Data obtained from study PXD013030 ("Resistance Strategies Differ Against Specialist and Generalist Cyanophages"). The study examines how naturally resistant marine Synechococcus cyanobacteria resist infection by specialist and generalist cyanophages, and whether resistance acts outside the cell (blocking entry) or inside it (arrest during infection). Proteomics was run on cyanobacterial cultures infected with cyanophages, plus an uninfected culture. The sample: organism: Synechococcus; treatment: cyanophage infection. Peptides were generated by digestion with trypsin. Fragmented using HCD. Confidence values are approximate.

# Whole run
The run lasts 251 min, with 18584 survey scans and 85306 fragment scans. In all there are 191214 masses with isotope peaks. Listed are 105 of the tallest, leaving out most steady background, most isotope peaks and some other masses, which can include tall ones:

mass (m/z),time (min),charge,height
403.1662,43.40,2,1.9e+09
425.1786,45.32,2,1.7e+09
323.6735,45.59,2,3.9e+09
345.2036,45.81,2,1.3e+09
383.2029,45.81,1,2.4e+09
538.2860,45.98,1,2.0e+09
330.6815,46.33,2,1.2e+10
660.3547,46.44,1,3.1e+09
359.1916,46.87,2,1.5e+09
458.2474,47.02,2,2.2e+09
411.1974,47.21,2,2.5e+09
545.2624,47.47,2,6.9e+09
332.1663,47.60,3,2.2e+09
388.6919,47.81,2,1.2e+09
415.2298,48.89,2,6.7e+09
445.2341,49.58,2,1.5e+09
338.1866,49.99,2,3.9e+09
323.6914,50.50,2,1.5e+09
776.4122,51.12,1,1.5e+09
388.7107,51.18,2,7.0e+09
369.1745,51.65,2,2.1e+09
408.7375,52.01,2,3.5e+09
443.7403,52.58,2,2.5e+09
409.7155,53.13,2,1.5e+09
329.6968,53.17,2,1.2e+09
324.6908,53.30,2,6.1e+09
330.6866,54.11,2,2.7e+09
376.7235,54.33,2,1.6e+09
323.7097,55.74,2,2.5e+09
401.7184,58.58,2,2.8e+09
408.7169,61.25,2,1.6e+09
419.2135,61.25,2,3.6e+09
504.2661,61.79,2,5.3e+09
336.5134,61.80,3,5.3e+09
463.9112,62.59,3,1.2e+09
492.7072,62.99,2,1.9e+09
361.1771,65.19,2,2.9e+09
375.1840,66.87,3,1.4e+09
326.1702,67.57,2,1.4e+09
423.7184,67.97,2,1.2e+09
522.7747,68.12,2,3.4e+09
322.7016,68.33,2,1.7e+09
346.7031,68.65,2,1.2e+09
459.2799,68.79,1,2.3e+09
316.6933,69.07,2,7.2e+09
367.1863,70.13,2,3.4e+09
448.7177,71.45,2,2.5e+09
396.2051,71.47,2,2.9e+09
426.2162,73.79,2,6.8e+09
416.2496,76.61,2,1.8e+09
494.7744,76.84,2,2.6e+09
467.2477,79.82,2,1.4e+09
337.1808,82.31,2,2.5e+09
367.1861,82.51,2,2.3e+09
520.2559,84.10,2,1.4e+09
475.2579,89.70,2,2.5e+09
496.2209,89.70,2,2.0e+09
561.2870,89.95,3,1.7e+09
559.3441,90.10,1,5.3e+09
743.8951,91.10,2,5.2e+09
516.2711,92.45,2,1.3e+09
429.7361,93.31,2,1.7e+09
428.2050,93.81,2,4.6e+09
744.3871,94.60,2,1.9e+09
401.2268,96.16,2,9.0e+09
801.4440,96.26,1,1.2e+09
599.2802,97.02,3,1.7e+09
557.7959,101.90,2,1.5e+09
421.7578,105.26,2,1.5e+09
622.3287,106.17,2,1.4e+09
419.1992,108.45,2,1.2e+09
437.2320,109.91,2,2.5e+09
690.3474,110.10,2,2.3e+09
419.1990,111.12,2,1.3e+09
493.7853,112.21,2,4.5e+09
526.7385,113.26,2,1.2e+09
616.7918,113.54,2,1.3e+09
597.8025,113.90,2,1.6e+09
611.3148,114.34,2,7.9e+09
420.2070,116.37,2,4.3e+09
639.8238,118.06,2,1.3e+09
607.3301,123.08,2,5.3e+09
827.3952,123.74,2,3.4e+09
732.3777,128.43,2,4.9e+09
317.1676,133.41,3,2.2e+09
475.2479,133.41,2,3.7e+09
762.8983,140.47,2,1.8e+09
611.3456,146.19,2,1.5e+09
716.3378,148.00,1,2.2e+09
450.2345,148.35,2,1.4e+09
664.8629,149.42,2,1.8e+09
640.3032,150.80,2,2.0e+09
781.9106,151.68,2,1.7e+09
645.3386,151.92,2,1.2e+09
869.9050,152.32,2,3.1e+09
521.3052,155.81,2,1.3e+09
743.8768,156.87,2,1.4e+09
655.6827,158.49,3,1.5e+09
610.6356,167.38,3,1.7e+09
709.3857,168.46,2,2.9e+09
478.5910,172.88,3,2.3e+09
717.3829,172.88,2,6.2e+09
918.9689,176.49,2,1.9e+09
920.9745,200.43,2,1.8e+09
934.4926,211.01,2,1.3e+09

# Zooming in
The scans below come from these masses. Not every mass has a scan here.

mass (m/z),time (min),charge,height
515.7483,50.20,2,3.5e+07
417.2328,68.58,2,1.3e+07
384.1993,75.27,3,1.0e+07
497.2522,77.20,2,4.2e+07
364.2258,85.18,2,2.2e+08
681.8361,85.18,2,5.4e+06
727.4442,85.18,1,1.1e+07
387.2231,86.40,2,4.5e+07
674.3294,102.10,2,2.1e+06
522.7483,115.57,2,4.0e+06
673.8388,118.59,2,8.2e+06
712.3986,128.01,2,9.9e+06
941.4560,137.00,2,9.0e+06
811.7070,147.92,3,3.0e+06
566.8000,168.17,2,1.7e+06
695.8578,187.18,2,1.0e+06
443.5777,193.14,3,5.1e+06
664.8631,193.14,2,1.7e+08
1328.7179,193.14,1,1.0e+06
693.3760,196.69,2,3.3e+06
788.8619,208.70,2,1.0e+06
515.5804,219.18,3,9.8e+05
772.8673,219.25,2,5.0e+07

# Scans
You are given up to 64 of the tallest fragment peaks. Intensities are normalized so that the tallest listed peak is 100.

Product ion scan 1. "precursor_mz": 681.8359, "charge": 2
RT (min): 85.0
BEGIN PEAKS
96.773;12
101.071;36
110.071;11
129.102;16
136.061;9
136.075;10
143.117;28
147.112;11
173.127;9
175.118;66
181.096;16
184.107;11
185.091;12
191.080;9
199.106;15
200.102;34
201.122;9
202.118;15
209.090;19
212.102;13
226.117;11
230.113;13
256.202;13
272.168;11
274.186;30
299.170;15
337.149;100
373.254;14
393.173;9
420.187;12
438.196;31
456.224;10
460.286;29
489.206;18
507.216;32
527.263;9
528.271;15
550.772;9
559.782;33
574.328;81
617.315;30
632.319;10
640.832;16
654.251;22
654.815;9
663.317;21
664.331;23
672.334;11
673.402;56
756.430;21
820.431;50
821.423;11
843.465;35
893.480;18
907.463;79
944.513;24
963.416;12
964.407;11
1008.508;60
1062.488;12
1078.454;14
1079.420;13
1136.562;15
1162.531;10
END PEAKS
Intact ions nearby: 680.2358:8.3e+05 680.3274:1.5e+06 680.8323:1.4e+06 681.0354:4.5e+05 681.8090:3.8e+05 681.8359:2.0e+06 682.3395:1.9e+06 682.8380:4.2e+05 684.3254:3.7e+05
Rank 1: EPQTSM(ox)VNSVVR (confidence 0.99)
Peak identities: 101.071 -> immonium Q, 175.118 -> y1, 199.106 -> a2, 202.118 -> internal-QT-CO, 209.090 -> b2-H2O, 212.102 -> internal-QT-H2O, 226.117 -> internal-PQ, 230.113 -> internal-QT, 274.186 -> y2, 337.149 -> b3-H2O, 373.254 -> y3, 438.196 -> b4-H2O, 460.286 -> y4, 559.782 -> y10-H2O++, 574.328 -> y5, 617.315 -> y11++, 673.402 -> y6, 756.430 -> y7-CH4SO, 820.431 -> y7, 843.465 -> y8-CH4SO, 907.463 -> y8, 944.513 -> y9-CH4SO, 1008.508 -> y9, 1136.562 -> y10

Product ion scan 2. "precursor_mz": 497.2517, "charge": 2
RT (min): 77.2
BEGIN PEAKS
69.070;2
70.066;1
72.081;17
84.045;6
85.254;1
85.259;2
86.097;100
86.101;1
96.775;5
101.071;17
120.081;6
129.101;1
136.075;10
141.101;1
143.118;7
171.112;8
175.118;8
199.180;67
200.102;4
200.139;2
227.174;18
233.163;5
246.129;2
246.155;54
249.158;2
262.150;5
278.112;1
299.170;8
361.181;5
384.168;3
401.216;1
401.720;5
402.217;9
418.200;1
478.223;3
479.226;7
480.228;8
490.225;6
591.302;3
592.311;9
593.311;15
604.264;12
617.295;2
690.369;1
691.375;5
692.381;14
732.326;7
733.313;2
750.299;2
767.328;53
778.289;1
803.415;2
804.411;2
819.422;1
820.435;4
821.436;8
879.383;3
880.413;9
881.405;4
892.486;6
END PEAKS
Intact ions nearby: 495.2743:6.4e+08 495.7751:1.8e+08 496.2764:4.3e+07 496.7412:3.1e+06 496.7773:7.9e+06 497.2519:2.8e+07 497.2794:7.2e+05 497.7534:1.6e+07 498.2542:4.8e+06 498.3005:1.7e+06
Rank 1: IIYNEN(deam)AR (confidence 0.99)
Peak identities: 84.045 -> immonium E-H2O, 86.097 -> immonium L/I, 136.075 -> immonium Y, 175.118 -> y1, 199.180 -> a2, 227.174 -> b2, 246.155 -> y2, 278.112 -> internal-YN, 361.181 -> y3, 384.168 -> y6++, 490.225 -> y4, 604.264 -> y5, 750.299 -> y6-NH3, 767.328 -> y6, 880.413 -> y7

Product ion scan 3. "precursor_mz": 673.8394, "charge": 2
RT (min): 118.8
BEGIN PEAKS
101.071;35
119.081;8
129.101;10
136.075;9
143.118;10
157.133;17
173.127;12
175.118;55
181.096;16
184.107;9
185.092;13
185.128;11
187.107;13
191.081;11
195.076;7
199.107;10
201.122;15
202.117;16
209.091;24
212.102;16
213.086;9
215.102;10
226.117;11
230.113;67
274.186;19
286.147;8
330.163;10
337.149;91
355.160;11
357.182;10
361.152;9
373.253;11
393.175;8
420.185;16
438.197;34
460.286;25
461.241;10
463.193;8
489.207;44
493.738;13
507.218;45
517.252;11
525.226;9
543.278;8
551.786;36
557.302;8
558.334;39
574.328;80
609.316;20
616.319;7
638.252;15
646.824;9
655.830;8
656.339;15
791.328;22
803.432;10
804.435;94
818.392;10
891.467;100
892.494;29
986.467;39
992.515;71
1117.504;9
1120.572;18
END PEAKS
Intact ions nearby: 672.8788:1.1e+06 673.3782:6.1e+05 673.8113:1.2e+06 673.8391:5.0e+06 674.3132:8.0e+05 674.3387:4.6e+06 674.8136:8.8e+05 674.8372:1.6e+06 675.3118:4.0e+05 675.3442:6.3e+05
Relative to scan 1, this peptide measures about 15.99 Da lighter. The peaks in common include that scan's y1, y2, y3, y4 and y5. Shifted by that mass, divided by the ion's charge: that scan's y7 to 804.435, y8 to 891.467, y9 to 992.515, y10 to 1120.572, y11++ to 609.316.
Rank 1: EPQTSMVNSVVR (confidence 0.99)
Peak identities: 101.071 -> immonium Q, 175.118 -> y1, 187.107 -> internal-SV, 199.107 -> a2, 202.117 -> internal-QT-CO, 209.091 -> b2-H2O, 212.102 -> internal-QT-H2O, 226.117 -> internal-PQ, 230.113 -> internal-QT, 274.186 -> y2, 337.149 -> b3-H2O, 355.160 -> b3, 373.253 -> y3, 438.197 -> b4-H2O, 460.286 -> y4, 525.226 -> b5-H2O, 551.786 -> y10-H2O++, 557.302 -> y5-NH3, 574.328 -> y5, 609.316 -> y11++, 804.435 -> y7, 891.467 -> y8, 992.515 -> y9, 1120.572 -> y10

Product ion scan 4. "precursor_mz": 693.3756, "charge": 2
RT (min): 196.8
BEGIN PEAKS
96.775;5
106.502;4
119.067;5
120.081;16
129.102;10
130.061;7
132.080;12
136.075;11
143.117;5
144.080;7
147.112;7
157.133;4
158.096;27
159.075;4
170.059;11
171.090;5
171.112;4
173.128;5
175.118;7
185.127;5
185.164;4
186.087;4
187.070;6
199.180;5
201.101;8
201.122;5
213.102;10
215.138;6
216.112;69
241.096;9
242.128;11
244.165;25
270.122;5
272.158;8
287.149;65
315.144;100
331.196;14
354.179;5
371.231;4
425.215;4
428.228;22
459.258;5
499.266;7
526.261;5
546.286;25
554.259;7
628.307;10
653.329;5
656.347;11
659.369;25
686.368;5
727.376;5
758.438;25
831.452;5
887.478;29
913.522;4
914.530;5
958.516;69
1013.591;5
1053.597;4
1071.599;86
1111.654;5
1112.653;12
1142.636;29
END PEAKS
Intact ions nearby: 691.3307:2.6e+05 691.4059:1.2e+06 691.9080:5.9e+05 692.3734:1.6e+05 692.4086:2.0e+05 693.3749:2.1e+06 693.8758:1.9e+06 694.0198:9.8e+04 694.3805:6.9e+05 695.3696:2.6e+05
Rank 1: (cam)-WAIAEVLSQSPK (confidence 0.90)
Peak identities: 129.102 -> y1-H2O, 147.112 -> y1, 157.133 -> internal-AI-CO, 173.128 -> internal-LS-CO, 185.127 -> internal-AI, 201.122 -> internal-LS, 216.112 -> a1, 244.165 -> y2, 287.149 -> a2, 315.144 -> b2, 331.196 -> y3, 428.228 -> b3, 459.258 -> y4, 499.266 -> b4, 546.286 -> y5, 628.307 -> b5, 659.369 -> y6, 727.376 -> b6, 758.438 -> y7, 887.478 -> y8, 958.516 -> y9, 1053.597 -> y10-H2O, 1071.599 -> y10, 1142.636 -> y11

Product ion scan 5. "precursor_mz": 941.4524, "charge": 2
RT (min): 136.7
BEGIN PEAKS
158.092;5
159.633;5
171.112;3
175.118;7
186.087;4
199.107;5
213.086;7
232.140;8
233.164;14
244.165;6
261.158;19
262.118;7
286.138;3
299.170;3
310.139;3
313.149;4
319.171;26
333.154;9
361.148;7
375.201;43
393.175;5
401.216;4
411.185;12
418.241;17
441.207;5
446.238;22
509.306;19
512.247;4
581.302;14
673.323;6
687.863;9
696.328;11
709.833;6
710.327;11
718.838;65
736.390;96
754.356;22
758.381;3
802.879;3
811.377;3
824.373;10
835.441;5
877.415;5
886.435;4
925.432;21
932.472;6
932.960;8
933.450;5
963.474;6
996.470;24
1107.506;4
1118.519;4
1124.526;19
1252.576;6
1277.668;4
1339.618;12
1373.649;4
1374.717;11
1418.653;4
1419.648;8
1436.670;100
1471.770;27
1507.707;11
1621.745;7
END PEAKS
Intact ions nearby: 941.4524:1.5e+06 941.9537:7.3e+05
Rank 1: IFNAPSQQATQDYVSGR (confidence 0.99)
Peak identities: 158.092 -> y1-NH3, 175.118 -> y1, 186.087 -> internal-NA, 232.140 -> y2, 233.164 -> a2, 261.158 -> b2, 262.118 -> internal-FN, 313.149 -> internal-PSQ, 319.171 -> y3, 333.154 -> internal-FNA, 375.201 -> b3, 401.216 -> y4-NH3, 418.241 -> y4, 441.207 -> internal-PSQQ, 446.238 -> b4, 512.247 -> internal-PSQQA, 581.302 -> y5, 696.328 -> y6, 709.833 -> y13-H2O++, 710.327 -> y13-NH3++, 718.838 -> y13++, 754.356 -> y14++, 758.381 -> b7, 811.377 -> y15++, 886.435 -> b8, 925.432 -> y8, 996.470 -> y9, 1107.506 -> y10-NH3, 1124.526 -> y10, 1252.576 -> y11, 1339.618 -> y12, 1418.653 -> y13-H2O, 1419.648 -> y13-NH3, 1436.670 -> y13, 1507.707 -> y14, 1621.745 -> y15

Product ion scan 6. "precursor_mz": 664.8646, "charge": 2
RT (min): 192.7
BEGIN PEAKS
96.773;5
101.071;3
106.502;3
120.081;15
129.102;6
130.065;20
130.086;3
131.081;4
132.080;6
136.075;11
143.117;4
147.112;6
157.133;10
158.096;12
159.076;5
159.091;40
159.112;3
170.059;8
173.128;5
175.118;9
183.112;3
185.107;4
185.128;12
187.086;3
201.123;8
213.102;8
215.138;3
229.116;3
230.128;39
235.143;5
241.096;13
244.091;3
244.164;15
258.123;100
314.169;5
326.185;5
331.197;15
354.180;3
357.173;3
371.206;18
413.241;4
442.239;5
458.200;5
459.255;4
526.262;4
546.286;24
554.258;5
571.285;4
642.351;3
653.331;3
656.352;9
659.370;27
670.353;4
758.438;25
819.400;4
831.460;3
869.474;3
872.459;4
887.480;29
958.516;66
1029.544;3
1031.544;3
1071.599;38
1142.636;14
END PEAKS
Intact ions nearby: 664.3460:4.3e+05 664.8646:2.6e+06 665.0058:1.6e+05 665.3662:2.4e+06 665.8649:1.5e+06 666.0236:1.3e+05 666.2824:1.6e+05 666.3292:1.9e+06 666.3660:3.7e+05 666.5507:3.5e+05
Compared with scan 4, this peptide measures about 57.02 Da lighter. Recurring here: that scan's y4, y5, y6, y7, y8, y9, y10 and y11. Shifted by that mass: scan 4's b2 to 258.123, b3 to 371.206, b4 to 442.239, b5 to 571.285, b6 to 670.353.
Rank 1: WAIAEVLSQSPK (confidence 0.99)
Peak identities: 101.071 -> immonium Q, 129.102 -> y1-H2O, 130.086 -> y1-NH3, 147.112 -> y1, 157.133 -> internal-AI-CO, 159.091 -> immonium W, 173.128 -> internal-LS-CO, 183.112 -> internal-LS-H2O, 185.128 -> internal-AI, 201.123 -> internal-LS, 229.116 -> internal-EV, 230.128 -> a2, 244.164 -> y2, 258.123 -> b2, 314.169 -> y3-NH3, 331.197 -> y3, 371.206 -> b3, 442.239 -> b4, 459.255 -> y4, 546.286 -> y5, 571.285 -> b5, 656.352 -> precursor-NH3++, 659.370 -> y6, 670.353 -> b6, 758.438 -> y7, 869.474 -> y8-H2O, 887.480 -> y8, 958.516 -> y9, 1071.599 -> y10, 1142.636 -> y11

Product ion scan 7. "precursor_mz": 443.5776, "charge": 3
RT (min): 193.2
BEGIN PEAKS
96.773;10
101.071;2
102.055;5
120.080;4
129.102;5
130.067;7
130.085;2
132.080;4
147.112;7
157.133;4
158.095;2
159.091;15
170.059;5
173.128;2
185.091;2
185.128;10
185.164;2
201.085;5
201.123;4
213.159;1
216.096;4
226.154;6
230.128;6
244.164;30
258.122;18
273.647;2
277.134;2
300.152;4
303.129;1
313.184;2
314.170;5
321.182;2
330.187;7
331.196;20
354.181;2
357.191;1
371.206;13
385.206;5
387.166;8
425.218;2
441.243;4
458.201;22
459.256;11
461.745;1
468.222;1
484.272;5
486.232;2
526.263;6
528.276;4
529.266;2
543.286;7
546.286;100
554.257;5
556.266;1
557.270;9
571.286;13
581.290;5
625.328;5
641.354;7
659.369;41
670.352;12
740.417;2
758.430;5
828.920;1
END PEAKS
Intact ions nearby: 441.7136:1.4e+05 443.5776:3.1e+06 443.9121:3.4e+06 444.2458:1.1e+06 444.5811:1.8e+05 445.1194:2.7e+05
Same neutral mass as scan 6, at another charge. Shared peaks include that scan's b6, y1, y2, y3, y4, y5, y6 and y7.
Rank 1: WAIAEVLSQSPK (confidence 0.99)
Peak identities: 101.071 -> immonium Q, 102.055 -> immonium E, 129.102 -> y1-H2O, 130.085 -> y1-NH3, 147.112 -> y1, 157.133 -> internal-AI-CO, 159.091 -> immonium W, 173.128 -> internal-LS-CO, 185.091 -> internal-SP, 185.128 -> internal-AI, 185.164 -> internal-VL-CO, 201.085 -> internal-AE, 201.123 -> internal-LS, 213.159 -> internal-VL, 216.096 -> internal-SQ, 226.154 -> y2-H2O, 230.128 -> y4++, 244.164 -> y2, 258.122 -> b2, 273.647 -> y5++, 300.152 -> internal-AEV, 303.129 -> internal-SQS, 313.184 -> y3-H2O, 314.170 -> y3-NH3, 321.182 -> y6-H2O++, 330.187 -> y6++, 331.196 -> y3, 371.206 -> b3, 385.206 -> internal-AIAE, 441.243 -> y4-H2O, 459.256 -> y4, 528.276 -> y5-H2O, 543.286 -> a5, 546.286 -> y5, 571.286 -> b5, 641.354 -> y6-H2O, 659.369 -> y6, 670.352 -> b6, 758.430 -> y7

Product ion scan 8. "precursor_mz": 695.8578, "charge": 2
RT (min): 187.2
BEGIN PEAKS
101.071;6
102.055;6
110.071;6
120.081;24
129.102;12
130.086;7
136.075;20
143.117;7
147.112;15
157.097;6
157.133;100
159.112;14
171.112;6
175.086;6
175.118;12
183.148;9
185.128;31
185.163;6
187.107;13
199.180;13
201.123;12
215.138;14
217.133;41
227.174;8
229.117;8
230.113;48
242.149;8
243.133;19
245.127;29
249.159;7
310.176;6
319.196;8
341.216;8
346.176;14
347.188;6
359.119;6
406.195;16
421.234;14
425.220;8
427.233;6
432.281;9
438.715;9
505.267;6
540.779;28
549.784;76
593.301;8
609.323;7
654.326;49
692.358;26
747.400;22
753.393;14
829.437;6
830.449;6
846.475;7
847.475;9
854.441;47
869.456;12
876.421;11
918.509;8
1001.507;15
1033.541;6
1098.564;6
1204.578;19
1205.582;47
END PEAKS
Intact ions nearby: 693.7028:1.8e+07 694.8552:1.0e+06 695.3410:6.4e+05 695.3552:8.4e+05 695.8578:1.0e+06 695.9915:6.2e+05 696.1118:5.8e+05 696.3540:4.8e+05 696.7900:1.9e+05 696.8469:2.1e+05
Rank 1: AIGDDAVWELATK picked at isotope +2 (confidence 0.99)
Peak identities: 102.055 -> immonium E, 129.102 -> y1-H2O, 130.086 -> y1-NH3, 147.112 -> y1, 157.133 -> a2, 185.128 -> b2, 242.149 -> b3, 319.196 -> y3, 359.119 -> internal-GDDA, 432.281 -> y4, 747.400 -> y6, 829.437 -> y7-NH3, 846.475 -> y7, 847.475 -> y7 13C, 1204.578 -> y11, 1205.582 -> y11 13C

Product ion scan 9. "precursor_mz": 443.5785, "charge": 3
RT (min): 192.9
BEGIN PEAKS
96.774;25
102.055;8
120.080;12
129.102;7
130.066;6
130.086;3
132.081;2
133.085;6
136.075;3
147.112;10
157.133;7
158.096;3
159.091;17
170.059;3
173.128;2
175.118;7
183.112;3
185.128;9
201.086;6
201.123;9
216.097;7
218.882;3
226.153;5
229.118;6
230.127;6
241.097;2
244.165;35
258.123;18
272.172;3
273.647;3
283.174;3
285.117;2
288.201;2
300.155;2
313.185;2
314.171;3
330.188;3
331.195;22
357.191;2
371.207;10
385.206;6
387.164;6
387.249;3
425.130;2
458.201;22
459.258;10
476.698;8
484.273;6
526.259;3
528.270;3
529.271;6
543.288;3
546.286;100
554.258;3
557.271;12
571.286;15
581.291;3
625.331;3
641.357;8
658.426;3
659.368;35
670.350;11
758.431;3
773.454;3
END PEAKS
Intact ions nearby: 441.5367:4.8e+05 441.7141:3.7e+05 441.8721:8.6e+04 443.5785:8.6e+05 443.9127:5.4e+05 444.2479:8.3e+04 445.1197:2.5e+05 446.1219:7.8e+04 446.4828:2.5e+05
Same neutral mass as scan 6, at another charge and at about the same time. Shared peaks include that scan's b6, y1, y2, y3, y4, y5, y6 and y7.
Rank 1: WAIAEVLSQSPK (confidence 0.99)
Peak identities: 102.055 -> immonium E, 129.102 -> y1-H2O, 130.086 -> y1-NH3, 147.112 -> y1, 157.133 -> internal-AI-CO, 159.091 -> immonium W, 173.128 -> internal-LS-CO, 183.112 -> internal-LS-H2O, 185.128 -> internal-AI, 201.086 -> internal-AE, 201.123 -> internal-LS, 216.097 -> internal-SQ, 226.153 -> y2-H2O, 229.118 -> internal-EV, 230.127 -> y4++, 244.165 -> y2, 258.123 -> b2, 273.647 -> y5++, 300.155 -> internal-AEV, 313.185 -> y3-H2O, 314.171 -> y3-NH3, 330.188 -> y6++, 331.195 -> y3, 371.207 -> b3, 385.206 -> internal-AIAE, 459.258 -> y4, 528.270 -> y5-H2O, 543.288 -> a5, 546.286 -> y5, 571.286 -> b5, 641.357 -> y6-H2O, 659.368 -> y6, 670.350 -> b6, 758.431 -> y7

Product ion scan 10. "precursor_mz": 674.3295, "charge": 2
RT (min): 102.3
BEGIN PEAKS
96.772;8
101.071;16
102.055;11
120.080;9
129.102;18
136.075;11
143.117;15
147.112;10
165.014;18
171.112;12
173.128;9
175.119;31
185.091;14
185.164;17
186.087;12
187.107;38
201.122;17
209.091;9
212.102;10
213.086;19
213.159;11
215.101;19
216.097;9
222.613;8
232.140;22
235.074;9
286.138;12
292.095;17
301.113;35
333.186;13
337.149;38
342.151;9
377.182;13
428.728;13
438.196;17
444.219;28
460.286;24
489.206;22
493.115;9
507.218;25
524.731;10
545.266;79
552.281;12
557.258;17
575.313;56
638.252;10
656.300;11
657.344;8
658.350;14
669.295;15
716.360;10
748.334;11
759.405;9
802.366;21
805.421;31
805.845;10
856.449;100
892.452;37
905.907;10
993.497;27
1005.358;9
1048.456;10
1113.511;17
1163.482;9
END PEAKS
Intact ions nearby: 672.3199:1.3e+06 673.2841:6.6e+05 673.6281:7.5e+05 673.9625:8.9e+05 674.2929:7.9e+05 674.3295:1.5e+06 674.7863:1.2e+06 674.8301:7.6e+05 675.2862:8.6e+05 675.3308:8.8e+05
Compared with scan 3, this peptide measures about 0.98 Da heavier. The peaks in common include scan 3's y1 and y4. Shifted by that mass: scan 3's y5 to 575.313, y7 to 805.421, y8 to 892.452, y9 to 993.497.
Rank 1: EPQTSMVN(deam)SVVR (confidence 0.99)
Peak identities: 101.071 -> immonium Q, 102.055 -> a1, 175.119 -> y1, 209.091 -> b2-H2O, 337.149 -> b3-H2O, 438.196 -> b4-H2O, 460.286 -> y4, 552.281 -> y10-H2O++, 575.313 -> y5, 805.421 -> y7, 892.452 -> y8, 993.497 -> y9

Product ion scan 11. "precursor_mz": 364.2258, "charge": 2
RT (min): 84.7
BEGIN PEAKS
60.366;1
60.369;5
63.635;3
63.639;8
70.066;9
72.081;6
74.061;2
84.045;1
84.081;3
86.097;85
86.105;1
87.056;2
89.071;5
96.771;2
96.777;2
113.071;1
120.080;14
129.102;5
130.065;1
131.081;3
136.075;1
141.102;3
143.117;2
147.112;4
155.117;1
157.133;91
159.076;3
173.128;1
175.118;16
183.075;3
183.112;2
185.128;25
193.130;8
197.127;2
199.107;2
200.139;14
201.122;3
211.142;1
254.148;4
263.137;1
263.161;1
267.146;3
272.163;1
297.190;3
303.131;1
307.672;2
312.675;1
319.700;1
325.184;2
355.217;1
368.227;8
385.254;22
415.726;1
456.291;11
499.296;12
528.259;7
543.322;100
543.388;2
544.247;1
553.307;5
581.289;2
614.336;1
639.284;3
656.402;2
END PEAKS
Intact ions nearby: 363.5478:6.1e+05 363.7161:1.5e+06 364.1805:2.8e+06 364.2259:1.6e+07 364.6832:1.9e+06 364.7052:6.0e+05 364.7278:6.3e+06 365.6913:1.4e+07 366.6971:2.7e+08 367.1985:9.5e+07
Rank 1: ALSAPLR (confidence 0.99)
Peak identities: 70.066 -> immonium P, 86.097 -> immonium L/I, 131.081 -> internal-SA-CO, 157.133 -> a2, 159.076 -> internal-SA, 173.128 -> internal-LS-CO, 175.118 -> y1, 183.112 -> internal-LS-H2O, 185.128 -> b2, 201.122 -> internal-LS, 211.142 -> internal-PL, 254.148 -> b3-H2O, 263.161 -> y5-H2O++, 272.163 -> b3, 319.700 -> y6-H2O++, 325.184 -> b4-H2O, 355.217 -> precursor-H2O++, 368.227 -> y3-NH3, 385.254 -> y3, 456.291 -> y4, 543.322 -> y5, 656.402 -> y6

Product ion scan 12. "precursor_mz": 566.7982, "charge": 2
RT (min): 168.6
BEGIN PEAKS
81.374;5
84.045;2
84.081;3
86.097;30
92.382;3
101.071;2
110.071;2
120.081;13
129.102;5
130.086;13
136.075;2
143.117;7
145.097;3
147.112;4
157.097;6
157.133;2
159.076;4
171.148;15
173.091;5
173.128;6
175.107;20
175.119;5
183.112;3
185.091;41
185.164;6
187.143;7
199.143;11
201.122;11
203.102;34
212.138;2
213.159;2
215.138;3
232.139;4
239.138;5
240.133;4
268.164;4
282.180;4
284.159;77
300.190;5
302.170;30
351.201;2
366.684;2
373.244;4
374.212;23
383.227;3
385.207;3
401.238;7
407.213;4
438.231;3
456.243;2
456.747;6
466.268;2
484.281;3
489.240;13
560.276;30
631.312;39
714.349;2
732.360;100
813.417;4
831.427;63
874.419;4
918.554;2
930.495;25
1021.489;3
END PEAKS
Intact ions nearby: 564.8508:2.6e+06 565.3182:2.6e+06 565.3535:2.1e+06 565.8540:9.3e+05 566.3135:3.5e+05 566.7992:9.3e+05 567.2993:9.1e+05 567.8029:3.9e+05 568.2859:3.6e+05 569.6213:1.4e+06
Rank 1: TTVVTAADAAGR (confidence 0.99)
Peak identities: 145.097 -> internal-TA-CO, 171.148 -> internal-VV-CO, 173.091 -> internal-TA, 173.128 -> internal-TV-CO, 175.107 -> a2, 175.119 -> y1, 183.112 -> internal-TV-H2O, 185.091 -> b2-H2O, 199.143 -> internal-VV, 201.122 -> internal-TV, 203.102 -> b2, 232.139 -> y2, 282.180 -> internal-TVV-H2O, 284.159 -> b3-H2O, 300.190 -> internal-TVV, 302.170 -> b3, 366.684 -> y8++, 373.244 -> a4, 374.212 -> y4, 383.227 -> b4-H2O, 401.238 -> b4, 407.213 -> y9-H2O++, 456.747 -> y10-H2O++, 489.240 -> y5, 560.276 -> y6, 631.312 -> y7, 714.349 -> y8-H2O, 732.360 -> y8, 813.417 -> y9-H2O, 831.427 -> y9, 930.495 -> y10

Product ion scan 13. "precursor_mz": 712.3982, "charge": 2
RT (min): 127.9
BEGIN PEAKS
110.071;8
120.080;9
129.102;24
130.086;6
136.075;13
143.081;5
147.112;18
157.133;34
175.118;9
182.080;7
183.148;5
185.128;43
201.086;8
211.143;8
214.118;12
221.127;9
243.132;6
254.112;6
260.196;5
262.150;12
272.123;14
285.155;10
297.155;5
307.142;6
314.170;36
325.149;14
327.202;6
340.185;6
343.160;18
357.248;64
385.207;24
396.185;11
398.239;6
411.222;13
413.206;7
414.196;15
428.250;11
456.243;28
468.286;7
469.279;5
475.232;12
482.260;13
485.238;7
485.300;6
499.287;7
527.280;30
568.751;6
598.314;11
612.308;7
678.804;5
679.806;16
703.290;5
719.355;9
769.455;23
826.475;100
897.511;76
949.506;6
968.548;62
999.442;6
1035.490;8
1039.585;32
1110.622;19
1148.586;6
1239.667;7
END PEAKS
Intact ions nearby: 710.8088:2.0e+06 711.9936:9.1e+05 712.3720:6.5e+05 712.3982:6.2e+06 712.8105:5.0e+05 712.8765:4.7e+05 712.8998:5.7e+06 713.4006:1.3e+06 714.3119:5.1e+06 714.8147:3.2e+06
Rank 1: ALEAAAAGGGGLQPLK (confidence 0.99)
Peak identities: 129.102 -> y1-H2O, 130.086 -> y1-NH3, 143.081 -> internal-AA, 147.112 -> y1, 157.133 -> a2, 183.148 -> internal-PL-CO, 185.128 -> b2, 201.086 -> internal-EA, 211.143 -> internal-PL, 214.118 -> internal-AAA, 243.132 -> internal-LE, 254.112 -> internal-EAA-H2O, 260.196 -> y2, 272.123 -> internal-EAA, 285.155 -> internal-AAAA, 314.170 -> b3, 343.160 -> internal-EAAA, 357.248 -> y3, 385.207 -> b4, 428.250 -> a5, 456.243 -> b5, 499.287 -> a6, 527.280 -> b6, 598.314 -> b7, 769.455 -> y8, 826.475 -> y9, 897.511 -> y10, 968.548 -> y11, 1039.585 -> y12, 1110.622 -> y13, 1239.667 -> y14

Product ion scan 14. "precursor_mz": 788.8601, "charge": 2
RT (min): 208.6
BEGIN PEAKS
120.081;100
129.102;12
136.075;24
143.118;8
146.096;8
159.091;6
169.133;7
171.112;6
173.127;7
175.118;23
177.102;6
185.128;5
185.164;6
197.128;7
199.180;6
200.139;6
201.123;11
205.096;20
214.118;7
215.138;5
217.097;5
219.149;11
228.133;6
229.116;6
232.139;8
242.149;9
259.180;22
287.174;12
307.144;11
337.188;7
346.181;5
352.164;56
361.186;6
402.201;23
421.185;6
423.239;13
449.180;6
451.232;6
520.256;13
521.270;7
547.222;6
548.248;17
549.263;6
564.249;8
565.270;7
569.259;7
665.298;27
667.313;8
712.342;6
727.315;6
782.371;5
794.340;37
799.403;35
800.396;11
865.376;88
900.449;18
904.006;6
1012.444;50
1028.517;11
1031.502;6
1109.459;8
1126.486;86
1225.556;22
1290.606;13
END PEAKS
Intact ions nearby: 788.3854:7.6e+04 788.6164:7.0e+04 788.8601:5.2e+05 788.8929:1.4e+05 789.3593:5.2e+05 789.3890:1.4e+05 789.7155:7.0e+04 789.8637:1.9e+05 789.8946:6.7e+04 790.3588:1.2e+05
Rank 1: FGFVNFAETW(diox)NGR (confidence 0.90)
Peak identities: 120.081 -> immonium F, 159.091 -> immonium W, 175.118 -> y1, 177.102 -> a2, 205.096 -> b2, 214.118 -> internal-VN, 232.139 -> y2, 346.181 -> y3, 352.164 -> b3, 361.186 -> internal-FVN, 423.239 -> a4, 451.232 -> b4, 547.222 -> y4-NH3, 548.248 -> b5-NH3, 564.249 -> y4, 565.270 -> b5, 665.298 -> y5, 712.342 -> b6, 794.340 -> y6, 865.376 -> y7, 1012.444 -> y8, 1109.459 -> y9-NH3, 1126.486 -> y9, 1225.556 -> y10

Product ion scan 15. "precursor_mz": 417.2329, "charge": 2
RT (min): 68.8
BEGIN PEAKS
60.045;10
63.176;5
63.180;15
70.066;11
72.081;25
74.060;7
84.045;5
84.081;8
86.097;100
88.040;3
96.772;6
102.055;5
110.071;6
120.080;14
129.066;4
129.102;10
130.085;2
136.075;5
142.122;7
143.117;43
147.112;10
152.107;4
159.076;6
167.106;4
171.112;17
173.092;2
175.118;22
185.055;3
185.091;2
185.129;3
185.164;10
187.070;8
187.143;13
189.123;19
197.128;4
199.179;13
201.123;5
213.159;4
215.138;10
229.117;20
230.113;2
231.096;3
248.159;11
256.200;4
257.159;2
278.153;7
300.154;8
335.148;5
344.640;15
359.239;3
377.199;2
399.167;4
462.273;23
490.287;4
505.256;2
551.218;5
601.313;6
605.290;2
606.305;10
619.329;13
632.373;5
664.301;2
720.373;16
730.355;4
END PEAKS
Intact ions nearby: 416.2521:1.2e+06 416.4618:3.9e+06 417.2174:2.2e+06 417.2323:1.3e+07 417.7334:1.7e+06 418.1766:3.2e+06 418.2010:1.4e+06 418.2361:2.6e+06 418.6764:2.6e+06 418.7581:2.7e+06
Rank 1: LTELETK (confidence 0.99)
Peak identities: 74.060 -> immonium T, 84.045 -> immonium E-H2O, 84.081 -> immonium K-NH3, 86.097 -> immonium L/I, 102.055 -> immonium E, 129.102 -> y1-H2O, 130.085 -> y1-NH3, 147.112 -> y1, 187.143 -> a2, 197.128 -> b2-H2O, 215.138 -> b2, 248.159 -> y2, 377.199 -> y3, 490.287 -> y4, 601.313 -> y5-H2O, 619.329 -> y5, 720.373 -> y6

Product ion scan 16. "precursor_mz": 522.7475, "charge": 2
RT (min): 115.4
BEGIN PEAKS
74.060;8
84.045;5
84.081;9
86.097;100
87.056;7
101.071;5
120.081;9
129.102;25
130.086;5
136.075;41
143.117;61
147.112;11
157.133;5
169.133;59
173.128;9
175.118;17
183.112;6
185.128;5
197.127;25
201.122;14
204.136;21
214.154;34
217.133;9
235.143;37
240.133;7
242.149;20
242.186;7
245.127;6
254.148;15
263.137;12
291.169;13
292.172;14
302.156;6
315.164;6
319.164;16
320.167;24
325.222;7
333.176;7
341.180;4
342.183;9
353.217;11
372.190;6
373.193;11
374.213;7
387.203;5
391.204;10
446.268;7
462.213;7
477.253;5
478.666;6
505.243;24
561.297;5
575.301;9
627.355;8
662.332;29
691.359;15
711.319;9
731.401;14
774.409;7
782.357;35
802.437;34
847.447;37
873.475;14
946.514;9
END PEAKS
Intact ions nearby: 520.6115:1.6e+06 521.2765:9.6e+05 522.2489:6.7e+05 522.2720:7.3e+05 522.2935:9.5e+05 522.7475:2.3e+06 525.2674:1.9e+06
Rank 1: YVAGFSNMR (confidence 0.65)
Peak identities: 87.056 -> immonium N, 120.081 -> immonium F, 136.075 -> immonium Y, 175.118 -> y1, 235.143 -> a2, 245.127 -> b2-H2O, 263.137 -> b2, 711.319 -> y6, 782.357 -> y7

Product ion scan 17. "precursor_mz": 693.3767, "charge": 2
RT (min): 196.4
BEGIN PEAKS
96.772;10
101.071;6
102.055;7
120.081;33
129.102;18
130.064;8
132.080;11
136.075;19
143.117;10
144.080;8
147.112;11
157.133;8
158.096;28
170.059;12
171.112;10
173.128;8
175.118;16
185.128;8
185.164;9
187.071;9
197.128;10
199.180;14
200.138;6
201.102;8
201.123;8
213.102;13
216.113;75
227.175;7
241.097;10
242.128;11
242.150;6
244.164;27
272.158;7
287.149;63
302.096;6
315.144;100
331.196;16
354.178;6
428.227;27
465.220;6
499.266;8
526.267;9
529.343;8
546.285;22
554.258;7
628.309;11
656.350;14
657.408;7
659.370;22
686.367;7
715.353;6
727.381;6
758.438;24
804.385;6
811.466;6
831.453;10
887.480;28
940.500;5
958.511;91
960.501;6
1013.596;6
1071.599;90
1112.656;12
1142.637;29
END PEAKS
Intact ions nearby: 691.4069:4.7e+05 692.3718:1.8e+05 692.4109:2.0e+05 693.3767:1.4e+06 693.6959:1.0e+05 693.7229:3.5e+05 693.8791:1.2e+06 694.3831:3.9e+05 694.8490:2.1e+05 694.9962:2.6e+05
The same precursor as scan 4 and at about the same time. Recurring here: scan 4's y3, y5, y6, y7, y8, y9, y10 and y11.
Rank 1: (cam)-WAIAEVLSQSPK (confidence 0.90)
Peak identities: 101.071 -> immonium Q, 102.055 -> immonium E, 129.102 -> y1-H2O, 147.112 -> y1, 157.133 -> internal-AI-CO, 173.128 -> internal-LS-CO, 185.128 -> internal-AI, 201.123 -> internal-LS, 216.113 -> a1, 244.164 -> y2, 287.149 -> a2, 315.144 -> b2, 331.196 -> y3, 428.227 -> b3, 499.266 -> b4, 546.285 -> y5, 628.309 -> b5, 659.370 -> y6, 727.381 -> b6, 758.438 -> y7, 887.480 -> y8, 940.500 -> y9-H2O, 958.511 -> y9, 1071.599 -> y10, 1142.637 -> y11

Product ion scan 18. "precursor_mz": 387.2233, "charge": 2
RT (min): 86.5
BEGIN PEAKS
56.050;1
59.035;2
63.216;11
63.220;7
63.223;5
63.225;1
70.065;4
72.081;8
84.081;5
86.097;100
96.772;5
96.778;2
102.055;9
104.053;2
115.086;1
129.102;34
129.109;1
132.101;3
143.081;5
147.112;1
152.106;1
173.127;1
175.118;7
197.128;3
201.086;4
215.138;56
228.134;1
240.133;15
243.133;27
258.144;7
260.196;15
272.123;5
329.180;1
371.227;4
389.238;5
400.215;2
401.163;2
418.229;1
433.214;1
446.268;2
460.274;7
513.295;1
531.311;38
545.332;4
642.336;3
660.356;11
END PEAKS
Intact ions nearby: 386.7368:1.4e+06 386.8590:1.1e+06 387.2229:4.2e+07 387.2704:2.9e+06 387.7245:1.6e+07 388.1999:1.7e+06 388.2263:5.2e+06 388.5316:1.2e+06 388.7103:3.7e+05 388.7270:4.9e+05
Rank 1: LEAAEKL (confidence 0.99)
Peak identities: 84.081 -> immonium K-NH3, 86.097 -> immonium L/I, 102.055 -> immonium E, 115.086 -> internal-AA-CO, 132.101 -> y1, 143.081 -> internal-AA, 201.086 -> internal-EA, 215.138 -> a2, 240.133 -> internal-EK-H2O, 243.133 -> b2, 258.144 -> internal-EK, 260.196 -> y2, 272.123 -> internal-EAA, 329.180 -> internal-AEK, 371.227 -> y3-H2O, 389.238 -> y3, 400.215 -> internal-AAEK, 401.163 -> internal-EAAE, 460.274 -> y4, 531.311 -> y5, 660.356 -> y6

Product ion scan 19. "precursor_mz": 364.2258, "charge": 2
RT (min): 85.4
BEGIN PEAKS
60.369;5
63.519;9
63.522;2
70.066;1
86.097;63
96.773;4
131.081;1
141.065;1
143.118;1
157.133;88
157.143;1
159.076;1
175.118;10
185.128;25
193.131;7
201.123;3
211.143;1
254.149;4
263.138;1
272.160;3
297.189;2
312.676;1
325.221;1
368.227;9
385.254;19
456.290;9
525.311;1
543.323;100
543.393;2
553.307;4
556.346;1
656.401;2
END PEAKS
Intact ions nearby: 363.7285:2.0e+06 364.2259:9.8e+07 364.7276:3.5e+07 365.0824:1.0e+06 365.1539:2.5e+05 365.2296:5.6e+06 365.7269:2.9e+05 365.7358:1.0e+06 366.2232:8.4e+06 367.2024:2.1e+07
The same precursor as scan 11. Shared peaks include that scan's b2, b3, y1, y3, y4, y5 and y6.
Rank 1: ALSAPLR (confidence 0.99)
Peak identities: 70.066 -> immonium P, 86.097 -> immonium L/I, 131.081 -> internal-SA-CO, 141.065 -> internal-SA-H2O, 157.133 -> a2, 159.076 -> internal-SA, 175.118 -> y1, 185.128 -> b2, 201.123 -> internal-LS, 211.143 -> internal-PL, 254.149 -> b3-H2O, 272.160 -> b3, 368.227 -> y3-NH3, 385.254 -> y3, 456.290 -> y4, 525.311 -> y5-H2O, 543.323 -> y5, 656.401 -> y6

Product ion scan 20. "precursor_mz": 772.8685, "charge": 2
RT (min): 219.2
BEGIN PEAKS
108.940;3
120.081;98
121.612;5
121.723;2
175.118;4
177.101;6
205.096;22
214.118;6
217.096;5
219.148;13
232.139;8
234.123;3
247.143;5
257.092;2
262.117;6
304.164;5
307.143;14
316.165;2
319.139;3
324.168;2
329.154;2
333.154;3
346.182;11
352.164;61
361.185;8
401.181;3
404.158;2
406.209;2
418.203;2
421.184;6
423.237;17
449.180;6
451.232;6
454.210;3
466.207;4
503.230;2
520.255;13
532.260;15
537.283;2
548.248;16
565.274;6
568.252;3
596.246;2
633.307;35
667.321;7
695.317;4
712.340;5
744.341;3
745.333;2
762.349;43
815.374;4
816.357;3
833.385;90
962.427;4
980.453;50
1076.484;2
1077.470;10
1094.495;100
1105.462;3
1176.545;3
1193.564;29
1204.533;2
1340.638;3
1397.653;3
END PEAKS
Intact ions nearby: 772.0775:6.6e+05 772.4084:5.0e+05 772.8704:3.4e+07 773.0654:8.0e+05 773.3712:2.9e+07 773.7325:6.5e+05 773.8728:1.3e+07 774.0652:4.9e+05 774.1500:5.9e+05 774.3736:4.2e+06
Against scan 14, the neutral mass is about 31.98 Da lighter. The peaks in common include scan 14's b2, b3, b4, b5, b6, y1, y2 and y3. Shifted by that mass: that scan's y4 to 532.260, y5 to 633.307, y6 to 762.349, y7 to 833.385, y8 to 980.453.
Rank 1: FGFVNFAETWNGR (confidence 0.99)
Peak identities: 120.081 -> immonium F, 175.118 -> y1, 177.101 -> a2, 205.096 -> b2, 214.118 -> internal-VN, 219.148 -> internal-FV-CO, 232.139 -> y2, 234.123 -> internal-NF-CO, 247.143 -> internal-FV, 262.117 -> internal-NF, 304.164 -> internal-GFV, 324.168 -> a3, 329.154 -> y3-NH3, 333.154 -> internal-NFA, 346.182 -> y3, 352.164 -> b3, 361.185 -> internal-FVN, 418.203 -> internal-GFVN, 423.237 -> a4, 451.232 -> b4, 532.260 -> y4, 537.283 -> a5, 548.248 -> b5-NH3, 565.274 -> b5, 633.307 -> y5, 695.317 -> b6-NH3, 712.340 -> b6, 744.341 -> y6-H2O, 762.349 -> y6, 815.374 -> y7-H2O, 816.357 -> y7-NH3, 833.385 -> y7, 980.453 -> y8, 1076.484 -> y9-H2O, 1077.470 -> y9-NH3, 1094.495 -> y9, 1176.545 -> y10-NH3, 1193.564 -> y10, 1340.638 -> y11, 1397.653 -> y12

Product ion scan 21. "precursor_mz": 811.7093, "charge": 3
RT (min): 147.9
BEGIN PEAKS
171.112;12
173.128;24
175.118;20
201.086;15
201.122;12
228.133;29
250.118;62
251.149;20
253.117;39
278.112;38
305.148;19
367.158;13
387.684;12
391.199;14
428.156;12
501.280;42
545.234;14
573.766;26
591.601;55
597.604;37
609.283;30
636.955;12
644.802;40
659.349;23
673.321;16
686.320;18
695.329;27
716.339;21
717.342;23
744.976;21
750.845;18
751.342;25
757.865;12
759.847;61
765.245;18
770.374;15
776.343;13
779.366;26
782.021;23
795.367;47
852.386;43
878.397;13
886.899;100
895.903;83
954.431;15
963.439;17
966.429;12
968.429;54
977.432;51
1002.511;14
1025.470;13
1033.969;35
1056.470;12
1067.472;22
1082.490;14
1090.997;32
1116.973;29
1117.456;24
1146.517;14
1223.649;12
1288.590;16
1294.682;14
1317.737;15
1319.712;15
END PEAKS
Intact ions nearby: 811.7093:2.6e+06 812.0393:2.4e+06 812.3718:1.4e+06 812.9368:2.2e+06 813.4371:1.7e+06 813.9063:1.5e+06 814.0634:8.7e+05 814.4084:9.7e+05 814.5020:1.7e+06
Rank 1: HIQSNHGLSGDAATEANSYINYA (confidence 0.99)
Peak identities: 171.112 -> internal-GL, 173.128 -> internal-LS-CO, 201.086 -> internal-EA, 201.122 -> internal-LS, 228.133 -> internal-IN, 250.118 -> internal-NY-CO, 251.149 -> b2, 253.117 -> y2, 278.112 -> internal-NY, 367.158 -> y3, 387.684 -> b7++, 391.199 -> internal-YIN, 573.766 -> b11++, 609.283 -> b12++, 644.802 -> b13++, 686.320 -> b14-H2O++, 695.329 -> b14++, 717.342 -> b6, 750.845 -> b15-H2O++, 751.342 -> b15-H2O++ 13C, 759.847 -> b15++, 795.367 -> b16++, 852.386 -> b17++, 886.899 -> b18-H2O++, 895.903 -> b18++, 968.429 -> b19-H2O++, 977.432 -> b19++, 1025.470 -> b20-NH3++, 1033.969 -> b20++, 1082.490 -> b21-NH3++, 1090.997 -> b21++, 1146.517 -> b11, 1288.590 -> b13

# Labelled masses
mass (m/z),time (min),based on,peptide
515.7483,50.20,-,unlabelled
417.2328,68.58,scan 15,LTELETK
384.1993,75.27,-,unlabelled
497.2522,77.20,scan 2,IIYNEN(deam)AR
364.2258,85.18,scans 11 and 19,ALSAPLR
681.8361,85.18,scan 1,EPQTSM(ox)VNSVVR
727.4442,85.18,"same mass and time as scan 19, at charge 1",ALSAPLR
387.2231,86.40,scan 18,LEAAEKL
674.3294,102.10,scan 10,EPQTSMVN(deam)SVVR
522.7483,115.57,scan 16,YVAGFSNMR (uncertain)
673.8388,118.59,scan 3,EPQTSMVNSVVR
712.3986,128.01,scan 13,ALEAAAAGGGGLQPLK
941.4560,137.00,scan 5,IFNAPSQQATQDYVSGR
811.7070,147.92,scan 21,HIQSNHGLSGDAATEANSYINYA
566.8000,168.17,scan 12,TTVVTAADAAGR
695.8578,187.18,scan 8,AIGDDAVWELATK picked at isotope +2
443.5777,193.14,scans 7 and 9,WAIAEVLSQSPK
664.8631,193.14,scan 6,WAIAEVLSQSPK
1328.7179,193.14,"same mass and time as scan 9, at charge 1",WAIAEVLSQSPK
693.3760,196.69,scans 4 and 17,(cam)-WAIAEVLSQSPK
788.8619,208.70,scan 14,FGFVNFAETW(diox)NGR
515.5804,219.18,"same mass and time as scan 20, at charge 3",FGFVNFAETWNGR
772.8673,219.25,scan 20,FGFVNFAETWNGR